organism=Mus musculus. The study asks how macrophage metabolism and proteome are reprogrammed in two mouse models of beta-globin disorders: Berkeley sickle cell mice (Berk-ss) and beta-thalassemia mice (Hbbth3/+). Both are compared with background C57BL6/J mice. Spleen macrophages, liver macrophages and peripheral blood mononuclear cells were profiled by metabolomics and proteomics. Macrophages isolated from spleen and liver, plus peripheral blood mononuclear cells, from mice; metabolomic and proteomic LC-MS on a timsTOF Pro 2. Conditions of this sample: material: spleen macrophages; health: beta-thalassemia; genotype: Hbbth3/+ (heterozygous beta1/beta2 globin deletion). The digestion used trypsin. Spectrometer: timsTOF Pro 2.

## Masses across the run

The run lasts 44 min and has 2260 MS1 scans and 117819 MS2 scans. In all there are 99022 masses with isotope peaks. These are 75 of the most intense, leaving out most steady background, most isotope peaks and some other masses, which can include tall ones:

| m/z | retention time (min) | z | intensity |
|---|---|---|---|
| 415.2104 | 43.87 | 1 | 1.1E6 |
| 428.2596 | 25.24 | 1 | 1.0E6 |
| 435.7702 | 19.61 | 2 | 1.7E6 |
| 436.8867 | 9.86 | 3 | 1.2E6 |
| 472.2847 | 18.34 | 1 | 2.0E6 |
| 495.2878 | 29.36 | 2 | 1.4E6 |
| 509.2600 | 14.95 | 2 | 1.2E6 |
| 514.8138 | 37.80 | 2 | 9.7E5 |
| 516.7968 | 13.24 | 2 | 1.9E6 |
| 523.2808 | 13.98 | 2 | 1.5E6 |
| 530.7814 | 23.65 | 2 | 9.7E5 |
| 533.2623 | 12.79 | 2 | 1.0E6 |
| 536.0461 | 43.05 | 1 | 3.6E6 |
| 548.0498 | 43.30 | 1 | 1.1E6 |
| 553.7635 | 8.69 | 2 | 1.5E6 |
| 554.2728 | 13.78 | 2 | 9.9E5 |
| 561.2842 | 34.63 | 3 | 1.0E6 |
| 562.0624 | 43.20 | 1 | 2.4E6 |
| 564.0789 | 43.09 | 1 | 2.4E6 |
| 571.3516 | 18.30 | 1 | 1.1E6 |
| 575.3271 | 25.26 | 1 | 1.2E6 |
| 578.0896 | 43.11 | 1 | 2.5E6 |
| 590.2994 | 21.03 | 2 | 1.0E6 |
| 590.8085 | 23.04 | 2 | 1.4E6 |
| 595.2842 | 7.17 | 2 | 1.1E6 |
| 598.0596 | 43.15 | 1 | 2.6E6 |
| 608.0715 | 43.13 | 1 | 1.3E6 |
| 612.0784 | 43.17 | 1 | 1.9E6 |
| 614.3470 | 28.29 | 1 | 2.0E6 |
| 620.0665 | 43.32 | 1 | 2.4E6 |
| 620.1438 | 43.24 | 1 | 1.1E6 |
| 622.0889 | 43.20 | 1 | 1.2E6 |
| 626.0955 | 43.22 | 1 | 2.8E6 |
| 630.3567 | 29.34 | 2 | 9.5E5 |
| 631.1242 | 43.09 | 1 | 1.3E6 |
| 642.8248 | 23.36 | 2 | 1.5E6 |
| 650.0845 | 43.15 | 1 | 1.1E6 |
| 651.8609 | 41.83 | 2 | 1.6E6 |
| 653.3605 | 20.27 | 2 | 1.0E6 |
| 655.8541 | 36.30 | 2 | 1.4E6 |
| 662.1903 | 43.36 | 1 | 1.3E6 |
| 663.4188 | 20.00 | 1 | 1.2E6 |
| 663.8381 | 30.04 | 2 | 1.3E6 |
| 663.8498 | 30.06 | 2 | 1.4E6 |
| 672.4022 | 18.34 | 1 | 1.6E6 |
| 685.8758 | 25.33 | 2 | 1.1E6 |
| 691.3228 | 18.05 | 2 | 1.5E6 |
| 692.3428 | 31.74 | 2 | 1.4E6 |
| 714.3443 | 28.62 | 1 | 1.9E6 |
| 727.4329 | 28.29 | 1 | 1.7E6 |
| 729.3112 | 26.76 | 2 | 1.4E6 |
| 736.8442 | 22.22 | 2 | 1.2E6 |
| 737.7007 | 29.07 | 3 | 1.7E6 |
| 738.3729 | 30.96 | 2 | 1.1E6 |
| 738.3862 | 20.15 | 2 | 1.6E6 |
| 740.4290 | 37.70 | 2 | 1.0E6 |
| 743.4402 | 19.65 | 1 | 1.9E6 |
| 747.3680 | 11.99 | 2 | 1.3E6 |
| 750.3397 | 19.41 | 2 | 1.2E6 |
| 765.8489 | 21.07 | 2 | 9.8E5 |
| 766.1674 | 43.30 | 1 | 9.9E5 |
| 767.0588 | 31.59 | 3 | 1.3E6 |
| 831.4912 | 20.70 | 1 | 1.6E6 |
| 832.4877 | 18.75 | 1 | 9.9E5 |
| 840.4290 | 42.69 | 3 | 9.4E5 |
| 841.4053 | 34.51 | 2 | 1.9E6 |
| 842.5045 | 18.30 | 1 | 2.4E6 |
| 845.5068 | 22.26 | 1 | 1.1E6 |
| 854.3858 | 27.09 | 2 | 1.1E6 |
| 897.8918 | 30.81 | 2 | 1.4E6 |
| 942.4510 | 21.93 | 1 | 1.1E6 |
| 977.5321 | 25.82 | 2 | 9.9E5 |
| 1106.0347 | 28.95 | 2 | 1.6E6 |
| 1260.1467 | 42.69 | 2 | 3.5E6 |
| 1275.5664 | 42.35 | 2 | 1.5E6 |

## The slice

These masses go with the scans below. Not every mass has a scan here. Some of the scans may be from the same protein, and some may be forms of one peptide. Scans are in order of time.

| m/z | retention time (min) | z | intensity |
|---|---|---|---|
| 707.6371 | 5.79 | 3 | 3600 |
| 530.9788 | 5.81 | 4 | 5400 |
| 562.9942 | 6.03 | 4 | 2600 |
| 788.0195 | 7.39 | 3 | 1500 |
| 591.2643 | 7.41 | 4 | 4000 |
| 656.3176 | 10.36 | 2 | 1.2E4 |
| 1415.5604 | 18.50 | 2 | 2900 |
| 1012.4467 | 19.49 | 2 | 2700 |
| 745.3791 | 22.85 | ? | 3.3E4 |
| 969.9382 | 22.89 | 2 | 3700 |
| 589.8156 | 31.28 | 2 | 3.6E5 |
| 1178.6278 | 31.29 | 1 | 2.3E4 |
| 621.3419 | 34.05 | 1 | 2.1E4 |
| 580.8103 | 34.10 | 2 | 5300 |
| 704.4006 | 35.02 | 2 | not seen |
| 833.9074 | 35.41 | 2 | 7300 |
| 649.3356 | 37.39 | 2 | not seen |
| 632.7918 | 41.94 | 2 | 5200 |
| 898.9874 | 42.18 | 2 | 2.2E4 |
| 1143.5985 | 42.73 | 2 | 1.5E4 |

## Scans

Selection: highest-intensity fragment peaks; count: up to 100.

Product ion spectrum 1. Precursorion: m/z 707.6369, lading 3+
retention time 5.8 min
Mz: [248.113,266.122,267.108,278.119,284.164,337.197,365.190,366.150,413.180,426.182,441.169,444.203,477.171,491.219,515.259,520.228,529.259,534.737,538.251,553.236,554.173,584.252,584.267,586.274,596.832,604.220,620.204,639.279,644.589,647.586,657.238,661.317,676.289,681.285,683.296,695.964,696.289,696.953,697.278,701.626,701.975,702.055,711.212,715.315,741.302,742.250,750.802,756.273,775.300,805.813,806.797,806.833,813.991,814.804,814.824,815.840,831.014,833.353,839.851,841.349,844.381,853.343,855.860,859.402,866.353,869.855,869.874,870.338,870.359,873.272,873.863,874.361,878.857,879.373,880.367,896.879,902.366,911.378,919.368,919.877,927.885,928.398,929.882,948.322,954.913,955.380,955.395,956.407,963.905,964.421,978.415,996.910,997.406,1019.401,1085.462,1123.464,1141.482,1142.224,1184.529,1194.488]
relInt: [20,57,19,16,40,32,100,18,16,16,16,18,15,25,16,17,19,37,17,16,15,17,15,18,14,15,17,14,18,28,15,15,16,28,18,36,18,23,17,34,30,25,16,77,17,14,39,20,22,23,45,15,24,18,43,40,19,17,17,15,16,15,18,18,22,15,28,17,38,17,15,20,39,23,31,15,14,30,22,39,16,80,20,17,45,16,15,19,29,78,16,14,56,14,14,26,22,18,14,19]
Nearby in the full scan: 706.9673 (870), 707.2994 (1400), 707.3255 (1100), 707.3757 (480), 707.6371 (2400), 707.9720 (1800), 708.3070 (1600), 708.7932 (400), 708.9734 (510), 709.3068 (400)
Putative peptide: GHAVQETDDTSHQEAAC[Carbamidomethyl]HK, 99%
Protein: Alpha-1-antiproteinase (SERPINA1, P34955, Bos taurus), a common contaminant
Assigned peaks: 365.19 b4+; 928.40 y16++; 715.32 y6+; 266.12 b3+; 954.91 y17-H2O++; 814.82 y14++; 284.16 y2+; 878.86 y15++; 919.88 y16-NH3++; 870.36 y15-NH3++; 701.63 precursor-H2O+++; 337.20 a4+; 701.98 precursor-NH3+++; 963.91 y17++; 1123.46 b11-H2O+; 805.81 y14-H2O++; 919.37 b17++; 1141.48 b11+; 248.11 b3-H2O+; 444.20 y3+; 586.27 y5+; 741.30 y13-H2O++; 441.17 int. DTSH; 413.18 y7-H2O++; 869.86 y15-H2O++; 955.40 y17-NH3++

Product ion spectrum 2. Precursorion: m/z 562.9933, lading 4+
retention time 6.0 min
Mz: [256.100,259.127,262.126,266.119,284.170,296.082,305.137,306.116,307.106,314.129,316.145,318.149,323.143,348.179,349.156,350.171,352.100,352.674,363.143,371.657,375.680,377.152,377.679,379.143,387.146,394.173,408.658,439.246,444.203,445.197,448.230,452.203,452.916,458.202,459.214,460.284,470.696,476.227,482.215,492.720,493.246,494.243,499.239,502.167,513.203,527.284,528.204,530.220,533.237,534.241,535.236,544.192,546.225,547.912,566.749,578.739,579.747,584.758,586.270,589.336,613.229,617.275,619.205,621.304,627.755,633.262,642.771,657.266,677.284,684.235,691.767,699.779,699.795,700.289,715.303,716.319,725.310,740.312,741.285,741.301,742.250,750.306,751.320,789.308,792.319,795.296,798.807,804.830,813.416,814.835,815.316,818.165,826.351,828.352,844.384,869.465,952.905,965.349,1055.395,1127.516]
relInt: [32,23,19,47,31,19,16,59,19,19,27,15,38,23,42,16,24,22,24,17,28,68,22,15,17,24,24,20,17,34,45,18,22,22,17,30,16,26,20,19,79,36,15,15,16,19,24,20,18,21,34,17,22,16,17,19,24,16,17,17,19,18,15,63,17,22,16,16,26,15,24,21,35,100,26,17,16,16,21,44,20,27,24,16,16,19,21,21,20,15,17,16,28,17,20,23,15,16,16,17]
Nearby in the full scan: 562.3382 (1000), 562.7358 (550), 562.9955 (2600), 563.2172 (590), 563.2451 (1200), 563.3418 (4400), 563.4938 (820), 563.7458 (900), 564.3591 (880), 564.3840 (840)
Against scan 1, the neutral mass is about 128.06 Da heavier. Recurring here: that scan's y2+, y3+, y5+, y6+ and y14++. Shifted by that mass: scan 1's b3+ to 394.17 (b4+ here), b4+ to 493.25 (b5+ here).
Putative peptide: QGHAVQETDDTSHQEAAC[Carbamidomethyl]HK, 99%
Protein: Alpha-1-antiproteinase (SERPINA1, P34955, Bos taurus), a common contaminant
Assigned peaks: 493.25 b5+; 377.15 b4-NH3+; 621.30 b6+; 306.12 b3-NH3+; 741.30 y13-H2O++; 349.16 y6-H2O++; 323.14 b3+; 699.80 y12++; 284.17 y2+; 375.68 b7++; 826.35 y7-NH3+; 750.31 y13++; 476.23 b5-NH3+; 715.30 y6+; 394.17 b4+; 633.26 y11-H2O++; 534.24 y9++; 482.22 y8-NH3++; 444.20 y3+; 586.27 y5+; 305.14 b3-H2O+; 584.76 y10++; 814.84 y14++

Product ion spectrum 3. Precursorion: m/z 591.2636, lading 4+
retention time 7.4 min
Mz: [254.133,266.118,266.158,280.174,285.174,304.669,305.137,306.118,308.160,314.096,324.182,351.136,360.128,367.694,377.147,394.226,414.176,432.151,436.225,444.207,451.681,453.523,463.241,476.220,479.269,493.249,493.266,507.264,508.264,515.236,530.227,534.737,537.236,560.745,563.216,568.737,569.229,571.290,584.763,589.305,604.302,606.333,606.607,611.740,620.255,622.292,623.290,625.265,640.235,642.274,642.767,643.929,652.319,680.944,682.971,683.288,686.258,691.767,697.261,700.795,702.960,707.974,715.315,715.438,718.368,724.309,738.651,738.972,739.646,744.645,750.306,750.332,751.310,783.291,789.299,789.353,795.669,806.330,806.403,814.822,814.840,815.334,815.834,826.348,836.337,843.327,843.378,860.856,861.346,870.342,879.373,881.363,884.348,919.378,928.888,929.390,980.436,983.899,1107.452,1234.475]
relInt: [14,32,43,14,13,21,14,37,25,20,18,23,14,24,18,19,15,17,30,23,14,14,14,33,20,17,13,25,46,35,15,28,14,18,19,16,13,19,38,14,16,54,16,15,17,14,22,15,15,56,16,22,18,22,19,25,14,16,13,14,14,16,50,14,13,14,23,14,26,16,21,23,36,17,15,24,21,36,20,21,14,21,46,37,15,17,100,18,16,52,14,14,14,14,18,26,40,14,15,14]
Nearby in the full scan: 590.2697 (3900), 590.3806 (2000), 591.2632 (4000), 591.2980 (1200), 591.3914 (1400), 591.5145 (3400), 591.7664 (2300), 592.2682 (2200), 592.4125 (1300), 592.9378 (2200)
Relative to scan 2, the neutral mass is about 113.08 Da heavier. Shared peaks include that scan's y3+, y6+, y10++, y13++ and y14++. Shifted by that mass: scan 2's b3+ to 436.23 (b4+ here), b4+ to 507.26 (b5+ here), b5+ to 606.33 (b6+ here).
Putative peptide: LQGHAVQETDDTSHQEAAC[Carbamidomethyl]HK, 99%
Protein: Alpha-1-antiproteinase (SERPINA1, P34955, Bos taurus), a common contaminant
Assigned peaks: 843.38 y7+; 642.27 y11++; 606.33 b6+; 870.34 y15-NH3++; 715.32 y6+; 266.16 y2-H2O+; 980.44 y8+; 584.76 y10++; 826.35 y7-NH3+; 806.33 y14-NH3++; 515.24 y4+; 436.23 b4+; 683.29 b13-NH3++; 507.26 b5+; 367.69 b7++; 444.21 y3+; 750.33 y20+++; 750.31 y13++; 815.33 y14++ isotope; 479.27 a5+; 432.15 int. EAAC[Carbamidomethyl]; 254.13 b5++; 589.31 b6-NH3+; 919.38 y16-H2O++; 814.84 y14++

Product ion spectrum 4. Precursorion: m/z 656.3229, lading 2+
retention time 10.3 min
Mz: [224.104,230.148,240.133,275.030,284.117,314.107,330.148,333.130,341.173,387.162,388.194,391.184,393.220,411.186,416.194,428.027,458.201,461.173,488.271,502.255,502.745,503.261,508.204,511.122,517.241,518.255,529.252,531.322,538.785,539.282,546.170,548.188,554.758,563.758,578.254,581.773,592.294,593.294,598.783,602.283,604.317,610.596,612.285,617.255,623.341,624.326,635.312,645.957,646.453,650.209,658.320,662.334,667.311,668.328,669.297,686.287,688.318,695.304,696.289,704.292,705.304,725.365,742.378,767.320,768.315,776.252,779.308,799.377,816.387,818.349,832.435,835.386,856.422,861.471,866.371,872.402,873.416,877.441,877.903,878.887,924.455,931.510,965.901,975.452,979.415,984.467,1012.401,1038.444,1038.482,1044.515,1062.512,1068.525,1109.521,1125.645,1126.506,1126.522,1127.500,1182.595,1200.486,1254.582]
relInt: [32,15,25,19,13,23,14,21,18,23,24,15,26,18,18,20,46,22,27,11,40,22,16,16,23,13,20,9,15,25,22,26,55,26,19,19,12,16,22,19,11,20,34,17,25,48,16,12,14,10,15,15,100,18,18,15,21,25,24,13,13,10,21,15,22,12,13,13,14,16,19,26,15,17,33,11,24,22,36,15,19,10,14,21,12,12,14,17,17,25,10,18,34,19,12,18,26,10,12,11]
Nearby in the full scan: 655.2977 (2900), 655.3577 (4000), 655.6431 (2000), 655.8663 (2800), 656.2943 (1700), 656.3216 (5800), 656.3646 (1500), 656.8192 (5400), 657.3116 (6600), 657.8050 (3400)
Putative peptide: GKW[Oxidation]EKPFEM[Oxidation]K, 25%
Protein: Alpha-1-antiproteinase (SERPINA1, P34955, Bos taurus), a common contaminant, if the peptide is right
Assigned peaks: 667.31 y5+; 554.76 y8-H2O++; 624.33 precursor-CH4SO++; 563.76 y8++; 388.19 b3+; 517.24 b4+; 742.38 b6+; 924.46 y7+; 1126.52 y8+; 230.15 y2-CH4SO+; 725.37 b6-NH3+

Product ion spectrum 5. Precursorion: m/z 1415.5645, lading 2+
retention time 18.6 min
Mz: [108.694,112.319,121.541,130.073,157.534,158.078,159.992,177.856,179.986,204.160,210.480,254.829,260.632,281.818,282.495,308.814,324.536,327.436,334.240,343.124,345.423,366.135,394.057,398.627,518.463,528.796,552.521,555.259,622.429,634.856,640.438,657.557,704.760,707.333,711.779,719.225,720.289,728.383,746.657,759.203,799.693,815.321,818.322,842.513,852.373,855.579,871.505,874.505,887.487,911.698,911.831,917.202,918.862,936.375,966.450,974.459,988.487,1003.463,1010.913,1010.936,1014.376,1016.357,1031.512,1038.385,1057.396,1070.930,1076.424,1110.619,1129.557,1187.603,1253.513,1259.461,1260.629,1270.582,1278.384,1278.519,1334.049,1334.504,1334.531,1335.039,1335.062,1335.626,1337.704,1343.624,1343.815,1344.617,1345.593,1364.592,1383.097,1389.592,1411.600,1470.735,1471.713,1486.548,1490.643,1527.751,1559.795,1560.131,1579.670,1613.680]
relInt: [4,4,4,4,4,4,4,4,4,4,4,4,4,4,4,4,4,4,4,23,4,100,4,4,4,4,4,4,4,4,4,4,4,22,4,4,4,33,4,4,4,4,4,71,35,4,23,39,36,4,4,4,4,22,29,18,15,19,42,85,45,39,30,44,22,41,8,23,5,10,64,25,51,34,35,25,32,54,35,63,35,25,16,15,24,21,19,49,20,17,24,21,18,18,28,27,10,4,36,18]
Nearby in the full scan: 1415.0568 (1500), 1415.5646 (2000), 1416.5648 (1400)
Putative peptide: no reliable match

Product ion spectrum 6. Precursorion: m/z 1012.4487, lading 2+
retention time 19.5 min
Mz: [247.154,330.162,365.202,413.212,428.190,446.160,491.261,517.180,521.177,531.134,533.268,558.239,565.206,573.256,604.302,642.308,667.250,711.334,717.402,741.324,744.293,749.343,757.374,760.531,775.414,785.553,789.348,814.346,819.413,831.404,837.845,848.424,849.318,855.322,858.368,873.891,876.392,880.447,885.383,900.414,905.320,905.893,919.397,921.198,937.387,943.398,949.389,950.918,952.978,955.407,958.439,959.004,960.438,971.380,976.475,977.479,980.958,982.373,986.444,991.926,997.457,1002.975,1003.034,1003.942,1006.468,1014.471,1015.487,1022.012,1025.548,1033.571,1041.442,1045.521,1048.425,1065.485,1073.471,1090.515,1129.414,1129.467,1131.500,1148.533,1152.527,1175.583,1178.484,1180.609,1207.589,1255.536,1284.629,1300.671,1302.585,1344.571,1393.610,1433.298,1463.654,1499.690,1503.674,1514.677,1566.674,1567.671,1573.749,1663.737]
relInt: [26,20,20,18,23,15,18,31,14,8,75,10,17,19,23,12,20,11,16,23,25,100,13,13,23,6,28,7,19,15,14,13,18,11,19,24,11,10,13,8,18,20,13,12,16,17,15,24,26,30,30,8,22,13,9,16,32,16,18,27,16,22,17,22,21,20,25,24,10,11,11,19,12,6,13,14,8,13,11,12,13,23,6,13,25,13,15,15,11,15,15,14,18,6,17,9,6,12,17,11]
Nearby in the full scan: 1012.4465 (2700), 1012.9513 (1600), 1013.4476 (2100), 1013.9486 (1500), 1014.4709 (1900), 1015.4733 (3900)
Putative peptide: SELQDM[Oxidation]EAQQVSEAESAR, 90%
Protein: Golgin subfamily A member 5 (Golga5, Q9QYE6)
Assigned peaks: 749.34 y7+; 533.27 y5+; 1175.58 y11+; 1003.94 precursor-NH3++; 330.16 b3+; 573.26 b5+; 849.32 b7+; 1344.57 b12-H2O+; 848.42 y8+; 1048.43 b9+; 1567.67 y14+ isotope; 976.48 y9+; 1566.67 y14+

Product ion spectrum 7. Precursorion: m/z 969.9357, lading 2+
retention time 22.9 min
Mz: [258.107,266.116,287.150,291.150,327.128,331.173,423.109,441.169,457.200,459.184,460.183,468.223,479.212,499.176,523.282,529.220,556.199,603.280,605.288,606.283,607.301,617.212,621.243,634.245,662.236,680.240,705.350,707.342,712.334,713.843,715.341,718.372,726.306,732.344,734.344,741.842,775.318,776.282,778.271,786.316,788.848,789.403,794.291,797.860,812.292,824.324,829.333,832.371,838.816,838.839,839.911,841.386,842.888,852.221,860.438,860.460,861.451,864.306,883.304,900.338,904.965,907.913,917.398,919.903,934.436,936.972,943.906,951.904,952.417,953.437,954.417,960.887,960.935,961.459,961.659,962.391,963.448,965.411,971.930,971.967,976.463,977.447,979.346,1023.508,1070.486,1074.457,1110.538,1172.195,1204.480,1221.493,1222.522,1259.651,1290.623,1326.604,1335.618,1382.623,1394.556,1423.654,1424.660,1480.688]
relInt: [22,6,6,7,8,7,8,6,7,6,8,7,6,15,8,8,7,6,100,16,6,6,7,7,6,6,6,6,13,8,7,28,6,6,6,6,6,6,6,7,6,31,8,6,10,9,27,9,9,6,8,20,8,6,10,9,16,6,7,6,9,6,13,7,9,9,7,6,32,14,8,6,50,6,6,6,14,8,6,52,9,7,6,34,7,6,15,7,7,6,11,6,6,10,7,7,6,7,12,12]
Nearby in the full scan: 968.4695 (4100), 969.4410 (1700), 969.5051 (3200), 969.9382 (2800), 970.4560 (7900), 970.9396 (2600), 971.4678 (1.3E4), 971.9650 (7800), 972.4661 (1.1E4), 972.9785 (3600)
Putative peptide: QESNGPTDSYAAISEVDR, 99%
Protein: Clathrin light chain A (Clta, O08585)
Assigned peaks: 605.29 y5+; 960.94 precursor-H2O++; 1023.51 y9+; 789.40 y7+; 718.37 y6+; 829.33 b8+; 258.11 b2+; 841.39 y16++; 1110.54 y10+; 499.18 b5-NH3+; 712.33 y13++; 1480.69 y14+; 812.29 b8-NH3+; 1326.60 y12+; 860.44 y8+; 832.37 y16-H2O++; 327.13 b3-H2O+; 1204.48 b12-NH3+; 1423.65 y13+; 441.17 b4-H2O+; 788.85 y15-H2O++; 1221.49 b12+; 797.86 y15++; 459.18 b4+; 732.34 y14-NH3++

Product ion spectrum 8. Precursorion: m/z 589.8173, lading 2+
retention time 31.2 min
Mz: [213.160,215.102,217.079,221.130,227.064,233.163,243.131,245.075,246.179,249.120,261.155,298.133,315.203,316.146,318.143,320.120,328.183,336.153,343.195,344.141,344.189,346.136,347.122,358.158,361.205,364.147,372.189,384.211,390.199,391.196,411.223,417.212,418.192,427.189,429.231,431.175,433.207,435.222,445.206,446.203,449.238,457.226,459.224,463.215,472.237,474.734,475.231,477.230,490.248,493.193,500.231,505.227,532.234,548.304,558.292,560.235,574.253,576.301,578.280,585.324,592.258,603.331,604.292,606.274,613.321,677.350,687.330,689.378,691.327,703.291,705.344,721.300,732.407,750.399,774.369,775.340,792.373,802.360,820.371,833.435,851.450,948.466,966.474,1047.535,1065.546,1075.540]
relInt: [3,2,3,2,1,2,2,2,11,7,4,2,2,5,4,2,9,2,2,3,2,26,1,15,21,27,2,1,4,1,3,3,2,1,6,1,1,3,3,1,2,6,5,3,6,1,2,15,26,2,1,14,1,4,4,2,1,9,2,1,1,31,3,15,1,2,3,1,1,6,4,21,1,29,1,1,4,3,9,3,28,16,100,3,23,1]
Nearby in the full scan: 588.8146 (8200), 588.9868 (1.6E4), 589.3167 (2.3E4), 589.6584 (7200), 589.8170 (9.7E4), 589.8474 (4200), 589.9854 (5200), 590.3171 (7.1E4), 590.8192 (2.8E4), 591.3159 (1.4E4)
Putative peptide: LVDTFLEDVK, 99%
Protein: Alpha-1-antiproteinase (SERPINA1, P34955, Bos taurus), a common contaminant
Assigned peaks: 966.47 y8+; 603.33 y5+; 750.40 y6+; 851.45 y7+; 364.15 int. DTF; 490.25 y4+; 346.14 int. DTF-H2O; 1065.55 y9+; 361.21 y3+; 948.47 y8-H2O+; 358.16 int. LED; 477.23 int. DTFL; 505.23 int. FLED; 246.18 y2+; 328.18 b3+; 576.30 b5+; 249.12 int. TF; 472.24 y4-H2O+; 429.23 b4+; 457.23 int. LEDV; 316.15 int. VDT; 390.20 int. FLE; 548.30 a5+; 558.29 b5-H2O+; 217.08 int. DT; 213.16 b2+; 833.44 y7-H2O+; 1047.54 y9-H2O+; 344.14 int. EDV; 463.22 int. VDTF; 411.22 b4-H2O+; 343.20 y3-H2O+; 245.08 int. ED; 215.10 int. VD; 475.23 y8-NH3++; 243.13 int. LE; 372.19 int. FLE-H2O; 227.06 int. ED-H2O; 474.73 y8-H2O++; 689.38 b6+; 585.32 y5-H2O+

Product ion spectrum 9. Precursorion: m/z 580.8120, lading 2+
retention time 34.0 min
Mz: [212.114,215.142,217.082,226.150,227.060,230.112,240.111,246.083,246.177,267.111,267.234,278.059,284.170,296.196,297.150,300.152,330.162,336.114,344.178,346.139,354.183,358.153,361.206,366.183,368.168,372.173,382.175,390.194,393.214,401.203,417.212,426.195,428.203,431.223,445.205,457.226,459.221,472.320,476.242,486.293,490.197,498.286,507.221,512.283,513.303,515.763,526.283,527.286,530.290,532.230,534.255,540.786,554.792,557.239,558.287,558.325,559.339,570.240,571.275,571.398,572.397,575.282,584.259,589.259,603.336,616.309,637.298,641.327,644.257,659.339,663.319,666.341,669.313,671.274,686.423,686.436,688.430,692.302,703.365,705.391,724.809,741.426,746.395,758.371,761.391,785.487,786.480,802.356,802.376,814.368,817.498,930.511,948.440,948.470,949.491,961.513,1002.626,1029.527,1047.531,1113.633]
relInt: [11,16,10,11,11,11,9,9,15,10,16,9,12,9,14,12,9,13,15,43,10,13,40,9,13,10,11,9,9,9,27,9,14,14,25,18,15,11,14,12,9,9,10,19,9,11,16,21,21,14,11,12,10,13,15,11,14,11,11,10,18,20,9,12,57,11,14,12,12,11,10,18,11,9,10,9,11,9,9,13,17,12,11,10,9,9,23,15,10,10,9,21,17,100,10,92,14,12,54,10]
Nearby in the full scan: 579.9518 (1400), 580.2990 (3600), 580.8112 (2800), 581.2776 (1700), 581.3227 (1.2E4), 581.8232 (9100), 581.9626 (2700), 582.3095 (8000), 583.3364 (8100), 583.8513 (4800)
Putative peptide: LVDT[Dehydrated]FLEDVK, 45%; else LVD[Dehydrated]TFLEDVK, 40%
The peaks do not settle the modification site.
Protein: Alpha-1-antiproteinase (SERPINA1, P34955, Bos taurus), a common contaminant
Assigned peaks under the best match: 948.47 y8+; 603.34 y5+; 1047.53 y9+; 346.14 int. DT[Dehydrated]F; 361.21 y3+; 445.21 int. VDT[Dehydrated]F; 530.29 a5+; 457.23 int. LEDV; 459.22 int. DT[Dehydrated]FL; 246.18 y2+; 344.18 y3-NH3+; 558.29 b5+; 1029.53 y9-H2O+; 515.76 y9-NH3++; 393.21 b4-H2O+

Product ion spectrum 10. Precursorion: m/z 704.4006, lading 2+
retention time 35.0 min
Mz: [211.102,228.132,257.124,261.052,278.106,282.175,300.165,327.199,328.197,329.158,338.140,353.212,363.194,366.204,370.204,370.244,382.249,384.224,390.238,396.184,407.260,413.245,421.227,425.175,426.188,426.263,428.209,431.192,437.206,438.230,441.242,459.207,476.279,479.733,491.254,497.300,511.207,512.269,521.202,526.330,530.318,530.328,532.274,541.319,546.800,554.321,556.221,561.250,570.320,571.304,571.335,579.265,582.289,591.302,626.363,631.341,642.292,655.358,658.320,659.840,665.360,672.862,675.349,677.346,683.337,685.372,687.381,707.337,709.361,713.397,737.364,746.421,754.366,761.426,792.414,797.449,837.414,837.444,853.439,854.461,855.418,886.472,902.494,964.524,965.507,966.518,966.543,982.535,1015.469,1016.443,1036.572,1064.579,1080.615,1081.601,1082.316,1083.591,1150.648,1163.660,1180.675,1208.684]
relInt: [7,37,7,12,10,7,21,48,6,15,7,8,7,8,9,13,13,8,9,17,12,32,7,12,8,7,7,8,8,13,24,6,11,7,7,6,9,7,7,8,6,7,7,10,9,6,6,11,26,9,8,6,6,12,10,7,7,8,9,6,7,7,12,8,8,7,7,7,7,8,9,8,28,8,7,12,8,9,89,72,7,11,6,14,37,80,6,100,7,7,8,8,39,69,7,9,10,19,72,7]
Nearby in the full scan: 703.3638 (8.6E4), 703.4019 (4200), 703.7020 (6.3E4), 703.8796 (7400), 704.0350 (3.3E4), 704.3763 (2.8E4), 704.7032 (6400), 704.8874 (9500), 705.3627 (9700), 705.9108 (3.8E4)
Putative peptide: VQVVQGLNYFIK, 99%
Protein: Stefin-2 (Stfa2, P35174)
Assigned peaks: 982.54 y8+; 854.46 y7+; 1180.68 y10+; 1081.60 y9+; 327.20 b3+; 228.13 b2+; 965.51 y8-NH3+; 570.32 y4+; 1163.66 y10-NH3+; 407.26 y3+; 425.18 int. NYF; 797.45 y6+; 837.44 y7-NH3+; 390.24 y3-NH3+; 1064.58 y9-NH3+; 526.33 a5+; 211.10 b2-NH3+; 426.26 b4+; 554.32 b5+

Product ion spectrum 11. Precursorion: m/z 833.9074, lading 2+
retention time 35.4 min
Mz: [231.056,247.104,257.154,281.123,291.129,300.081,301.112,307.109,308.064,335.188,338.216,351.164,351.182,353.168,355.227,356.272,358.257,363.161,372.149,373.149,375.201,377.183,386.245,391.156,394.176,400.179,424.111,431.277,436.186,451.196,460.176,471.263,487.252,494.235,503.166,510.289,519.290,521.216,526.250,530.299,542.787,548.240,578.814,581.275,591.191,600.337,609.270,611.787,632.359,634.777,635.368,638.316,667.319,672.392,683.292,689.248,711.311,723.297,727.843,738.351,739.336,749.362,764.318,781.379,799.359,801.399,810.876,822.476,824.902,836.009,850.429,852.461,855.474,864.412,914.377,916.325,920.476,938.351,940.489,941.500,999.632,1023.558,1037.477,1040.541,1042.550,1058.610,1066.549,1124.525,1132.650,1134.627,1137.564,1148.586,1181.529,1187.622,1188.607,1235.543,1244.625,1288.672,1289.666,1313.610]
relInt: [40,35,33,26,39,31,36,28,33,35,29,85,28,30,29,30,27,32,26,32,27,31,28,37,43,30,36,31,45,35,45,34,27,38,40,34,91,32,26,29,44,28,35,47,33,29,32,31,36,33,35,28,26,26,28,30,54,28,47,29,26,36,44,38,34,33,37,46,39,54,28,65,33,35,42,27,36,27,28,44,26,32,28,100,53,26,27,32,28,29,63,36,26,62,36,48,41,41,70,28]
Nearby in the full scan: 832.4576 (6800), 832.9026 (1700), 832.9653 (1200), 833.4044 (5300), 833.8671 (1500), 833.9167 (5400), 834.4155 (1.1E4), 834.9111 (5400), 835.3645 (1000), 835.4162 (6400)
Putative peptide: ASGYTFTSYGISWVK, 90%
Protein: MAb 31C6 heavy chain (HC, A0A0B6VMB2)
Assigned peaks: 1040.54 y9+; 519.29 y4+; 852.46 y7+; 1187.62 y10+; 1235.54 b12+; 1288.67 y11+; 824.90 precursor-H2O++; 609.27 b6-H2O+

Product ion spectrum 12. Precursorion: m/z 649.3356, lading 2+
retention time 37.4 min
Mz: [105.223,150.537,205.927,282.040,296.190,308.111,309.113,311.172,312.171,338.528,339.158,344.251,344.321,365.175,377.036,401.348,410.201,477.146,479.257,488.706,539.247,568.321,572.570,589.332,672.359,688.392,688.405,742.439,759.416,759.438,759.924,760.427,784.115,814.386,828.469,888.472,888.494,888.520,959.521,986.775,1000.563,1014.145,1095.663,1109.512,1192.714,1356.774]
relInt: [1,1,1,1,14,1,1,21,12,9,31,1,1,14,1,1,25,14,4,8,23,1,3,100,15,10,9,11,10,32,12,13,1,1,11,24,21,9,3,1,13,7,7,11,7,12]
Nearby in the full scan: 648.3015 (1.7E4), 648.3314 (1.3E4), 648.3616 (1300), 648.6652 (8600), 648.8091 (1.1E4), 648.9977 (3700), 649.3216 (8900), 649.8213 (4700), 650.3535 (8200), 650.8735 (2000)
Putative peptide: [Gln->pyro-Glu]-QNLAEAVTLAER, 90%
Protein: Golgin subfamily A member 5 (Golga5, Q9QYE6)
Assigned peaks: 589.33 y5+; 759.44 y7+; 410.20 b4+; 888.47 y8+; 539.25 b5+; 311.17 a3+; 688.41 y6+; 959.52 y9+

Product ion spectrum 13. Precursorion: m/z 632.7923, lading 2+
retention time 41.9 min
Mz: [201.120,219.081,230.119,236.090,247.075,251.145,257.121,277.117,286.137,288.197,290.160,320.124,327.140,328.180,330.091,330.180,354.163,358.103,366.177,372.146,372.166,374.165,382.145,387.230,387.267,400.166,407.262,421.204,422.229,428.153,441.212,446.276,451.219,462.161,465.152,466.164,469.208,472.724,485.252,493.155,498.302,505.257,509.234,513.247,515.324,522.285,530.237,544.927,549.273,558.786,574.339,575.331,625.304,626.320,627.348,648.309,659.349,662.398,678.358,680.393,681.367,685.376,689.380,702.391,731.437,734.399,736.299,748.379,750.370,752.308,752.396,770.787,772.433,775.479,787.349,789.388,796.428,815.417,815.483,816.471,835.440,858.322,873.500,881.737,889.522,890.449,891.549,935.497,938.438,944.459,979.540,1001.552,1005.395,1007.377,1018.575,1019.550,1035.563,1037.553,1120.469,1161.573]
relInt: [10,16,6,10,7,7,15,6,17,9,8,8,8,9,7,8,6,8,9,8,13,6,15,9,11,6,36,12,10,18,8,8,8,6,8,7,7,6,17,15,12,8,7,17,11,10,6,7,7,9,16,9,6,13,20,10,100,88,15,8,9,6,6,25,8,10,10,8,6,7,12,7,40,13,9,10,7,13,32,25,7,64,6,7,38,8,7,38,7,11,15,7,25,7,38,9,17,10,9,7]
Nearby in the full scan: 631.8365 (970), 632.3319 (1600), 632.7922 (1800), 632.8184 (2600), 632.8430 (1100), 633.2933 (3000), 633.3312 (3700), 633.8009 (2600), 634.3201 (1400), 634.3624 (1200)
Putative peptide: C[Pyro-carbamidomethyl]WYIHDFLK, 65%
Protein: Ubiquitin-fold modifier-conjugating enzyme 1 (Ufc1, Q9CR09), if the peptide is right
Assigned peaks: 659.35 y5+; 858.32 b6+; 772.43 y6+; 935.50 y7+; 407.26 y3+; 1005.40 b7+; 513.25 int. IHDF; 493.16 b3+; 522.29 y4+; 366.18 int. IHD; 505.26 y4-NH3+; 330.18 y5++; 372.15 b5++; 465.15 a3+; 330.09 b2+

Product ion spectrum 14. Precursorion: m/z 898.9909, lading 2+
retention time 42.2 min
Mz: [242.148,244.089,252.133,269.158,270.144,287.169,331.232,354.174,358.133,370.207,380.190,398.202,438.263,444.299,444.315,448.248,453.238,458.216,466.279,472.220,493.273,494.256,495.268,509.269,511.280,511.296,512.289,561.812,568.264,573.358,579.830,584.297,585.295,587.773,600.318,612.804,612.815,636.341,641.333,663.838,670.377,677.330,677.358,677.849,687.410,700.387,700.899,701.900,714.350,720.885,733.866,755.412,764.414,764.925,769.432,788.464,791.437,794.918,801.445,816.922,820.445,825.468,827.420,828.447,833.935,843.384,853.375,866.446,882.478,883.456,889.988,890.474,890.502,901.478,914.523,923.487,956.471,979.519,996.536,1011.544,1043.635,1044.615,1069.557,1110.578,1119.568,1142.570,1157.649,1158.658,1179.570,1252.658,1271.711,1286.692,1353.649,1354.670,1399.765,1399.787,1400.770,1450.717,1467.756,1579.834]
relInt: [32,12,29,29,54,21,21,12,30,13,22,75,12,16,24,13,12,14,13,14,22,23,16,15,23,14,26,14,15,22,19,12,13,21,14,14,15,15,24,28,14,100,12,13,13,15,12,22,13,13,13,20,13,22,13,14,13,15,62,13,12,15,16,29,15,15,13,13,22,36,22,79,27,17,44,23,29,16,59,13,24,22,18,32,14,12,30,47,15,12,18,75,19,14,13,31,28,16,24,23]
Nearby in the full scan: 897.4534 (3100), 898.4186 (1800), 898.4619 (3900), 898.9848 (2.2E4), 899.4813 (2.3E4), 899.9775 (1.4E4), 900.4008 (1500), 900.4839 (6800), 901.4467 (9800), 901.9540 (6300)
Putative peptide: [Formyl]-LQQLEDKLNNELLAK, 70%
Protein: Alpha-1-antiproteinase (SERPINA1, P34955, Bos taurus), a common contaminant, if the peptide is right
Assigned peaks: 677.33 b11++; 890.47 precursor-NH3++; 398.20 b3+; 1286.69 y11+; 801.45 y7+; 996.54 b8+; 270.14 b2+; 914.52 y8+; 883.46 b7+; 242.15 a2+; 1110.58 b9+; 1399.79 y12+; 358.13 int. NNE; 1157.65 y10+; 828.45 y14++; 252.13 b2-H2O+; 444.32 y4+; 494.26 b4-NH3+; 511.28 b4+; 1579.83 b13+; 493.27 b4-H2O+; 573.36 y5+; 889.99 precursor-H2O++; 380.19 b3-H2O+; 331.23 y3+; 755.41 y13-H2O++; 1353.65 b11+; 979.52 b8-NH3+; 612.82 b10++; 700.39 y12++; 670.38 y6-NH3+; 816.92 b14-H2O++; 733.87 b12++; 370.21 a3+; 687.41 y6+; 764.41 y13++

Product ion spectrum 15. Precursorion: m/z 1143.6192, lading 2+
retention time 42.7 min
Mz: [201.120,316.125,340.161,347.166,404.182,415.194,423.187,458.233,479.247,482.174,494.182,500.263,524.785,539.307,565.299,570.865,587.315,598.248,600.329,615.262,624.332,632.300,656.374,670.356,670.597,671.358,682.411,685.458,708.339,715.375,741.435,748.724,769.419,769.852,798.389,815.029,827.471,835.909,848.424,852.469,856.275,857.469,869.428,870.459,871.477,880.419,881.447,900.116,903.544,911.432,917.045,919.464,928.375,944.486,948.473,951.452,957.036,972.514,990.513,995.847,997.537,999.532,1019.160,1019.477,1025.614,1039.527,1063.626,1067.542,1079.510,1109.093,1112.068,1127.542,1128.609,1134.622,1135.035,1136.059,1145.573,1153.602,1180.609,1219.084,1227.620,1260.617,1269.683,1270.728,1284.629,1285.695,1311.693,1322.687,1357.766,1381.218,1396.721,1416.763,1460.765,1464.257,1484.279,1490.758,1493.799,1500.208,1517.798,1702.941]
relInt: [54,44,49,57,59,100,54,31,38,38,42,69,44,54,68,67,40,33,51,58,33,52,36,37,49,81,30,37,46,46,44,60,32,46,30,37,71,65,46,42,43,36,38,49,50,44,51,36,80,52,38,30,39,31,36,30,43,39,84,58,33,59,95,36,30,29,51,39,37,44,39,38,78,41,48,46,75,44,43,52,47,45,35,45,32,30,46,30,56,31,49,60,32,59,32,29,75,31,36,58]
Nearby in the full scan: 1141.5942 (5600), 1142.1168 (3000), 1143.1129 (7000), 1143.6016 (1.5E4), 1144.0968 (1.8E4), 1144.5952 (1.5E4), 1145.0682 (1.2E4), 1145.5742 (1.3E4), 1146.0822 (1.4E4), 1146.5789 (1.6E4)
Putative peptide: VEWIAAVTFAAGTAALGYLAYK, 90%
Protein: CDGSH iron-sulfur domain-containing protein 1 (Cisd1, Q91WS0)
Assigned peaks: 415.19 b3+; 827.47 y7+; 1416.76 y14+; 999.53 b9-H2O+; 201.12 a2+; 871.48 y18-NH3++; 870.46 b8+; 852.47 b8-H2O+; 1134.62 precursor-H2O++; 670.36 b6+; 1517.80 y15+; 1269.68 y13+; 769.42 b7+

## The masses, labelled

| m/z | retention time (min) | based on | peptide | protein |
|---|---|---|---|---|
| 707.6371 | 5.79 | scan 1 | GHAVQETDDTSHQEAAC[Carbamidomethyl]HK | SERPINA1 of Bos taurus, a contaminant |
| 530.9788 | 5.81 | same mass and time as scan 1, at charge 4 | GHAVQETDDTSHQEAAC[Carbamidomethyl]HK | SERPINA1 of Bos taurus, a contaminant |
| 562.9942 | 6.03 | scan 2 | QGHAVQETDDTSHQEAAC[Carbamidomethyl]HK | SERPINA1 of Bos taurus, a contaminant |
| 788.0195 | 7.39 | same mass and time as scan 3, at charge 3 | LQGHAVQETDDTSHQEAAC[Carbamidomethyl]HK | SERPINA1 of Bos taurus, a contaminant |
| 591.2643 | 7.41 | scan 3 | LQGHAVQETDDTSHQEAAC[Carbamidomethyl]HK | SERPINA1 of Bos taurus, a contaminant |
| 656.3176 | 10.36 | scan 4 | GKW[Oxidation]EKPFEM[Oxidation]K (only a guess) | SERPINA1 of Bos taurus, a contaminant, if the peptide is right |
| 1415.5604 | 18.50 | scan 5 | unknown | - |
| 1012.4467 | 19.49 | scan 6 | SELQDM[Oxidation]EAQQVSEAESAR | Golga5 |
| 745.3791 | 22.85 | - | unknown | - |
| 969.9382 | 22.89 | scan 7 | QESNGPTDSYAAISEVDR | Clta |
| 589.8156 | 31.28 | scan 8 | LVDTFLEDVK | SERPINA1 of Bos taurus, a contaminant |
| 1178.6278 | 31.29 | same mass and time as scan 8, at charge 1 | LVDTFLEDVK | SERPINA1 of Bos taurus, a contaminant |
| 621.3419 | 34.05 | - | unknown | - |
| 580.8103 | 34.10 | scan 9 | LVDT[Dehydrated]FLEDVK (site uncertain) | SERPINA1 of Bos taurus, a contaminant |
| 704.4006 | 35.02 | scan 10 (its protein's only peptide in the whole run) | VQVVQGLNYFIK | Stfa2 (rests on one peptide) |
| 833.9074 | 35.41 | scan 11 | ASGYTFTSYGISWVK | MAb 31C6 heavy chain (A0A0B6VMB2) |
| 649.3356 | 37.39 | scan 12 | [Gln->pyro-Glu]-QNLAEAVTLAER | Golga5 |
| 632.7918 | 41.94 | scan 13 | C[Pyro-carbamidomethyl]WYIHDFLK (uncertain) | Ufc1, if the peptide is right |
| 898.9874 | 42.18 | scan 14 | [Formyl]-LQQLEDKLNNELLAK (uncertain) | SERPINA1 of Bos taurus, a contaminant, if the peptide is right |
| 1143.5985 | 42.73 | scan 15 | VEWIAAVTFAAGTAALGYLAYK | Cisd1 |

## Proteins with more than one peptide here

- Scans 1, 2, 3, 8 and 9: 4 peptides of Alpha-1-antiproteinase (SERPINA1, P34955, Bos taurus), a common contaminant. These scans cover residues 27-47 and 148-157 of its 416 residues. Scans 4 and 14 may belong here too.
- Scans 6 and 12: 2 peptides of Golgin subfamily A member 5 (Golga5, Q9QYE6). These scans cover residues 385-396 and 492-509 of its 729 residues.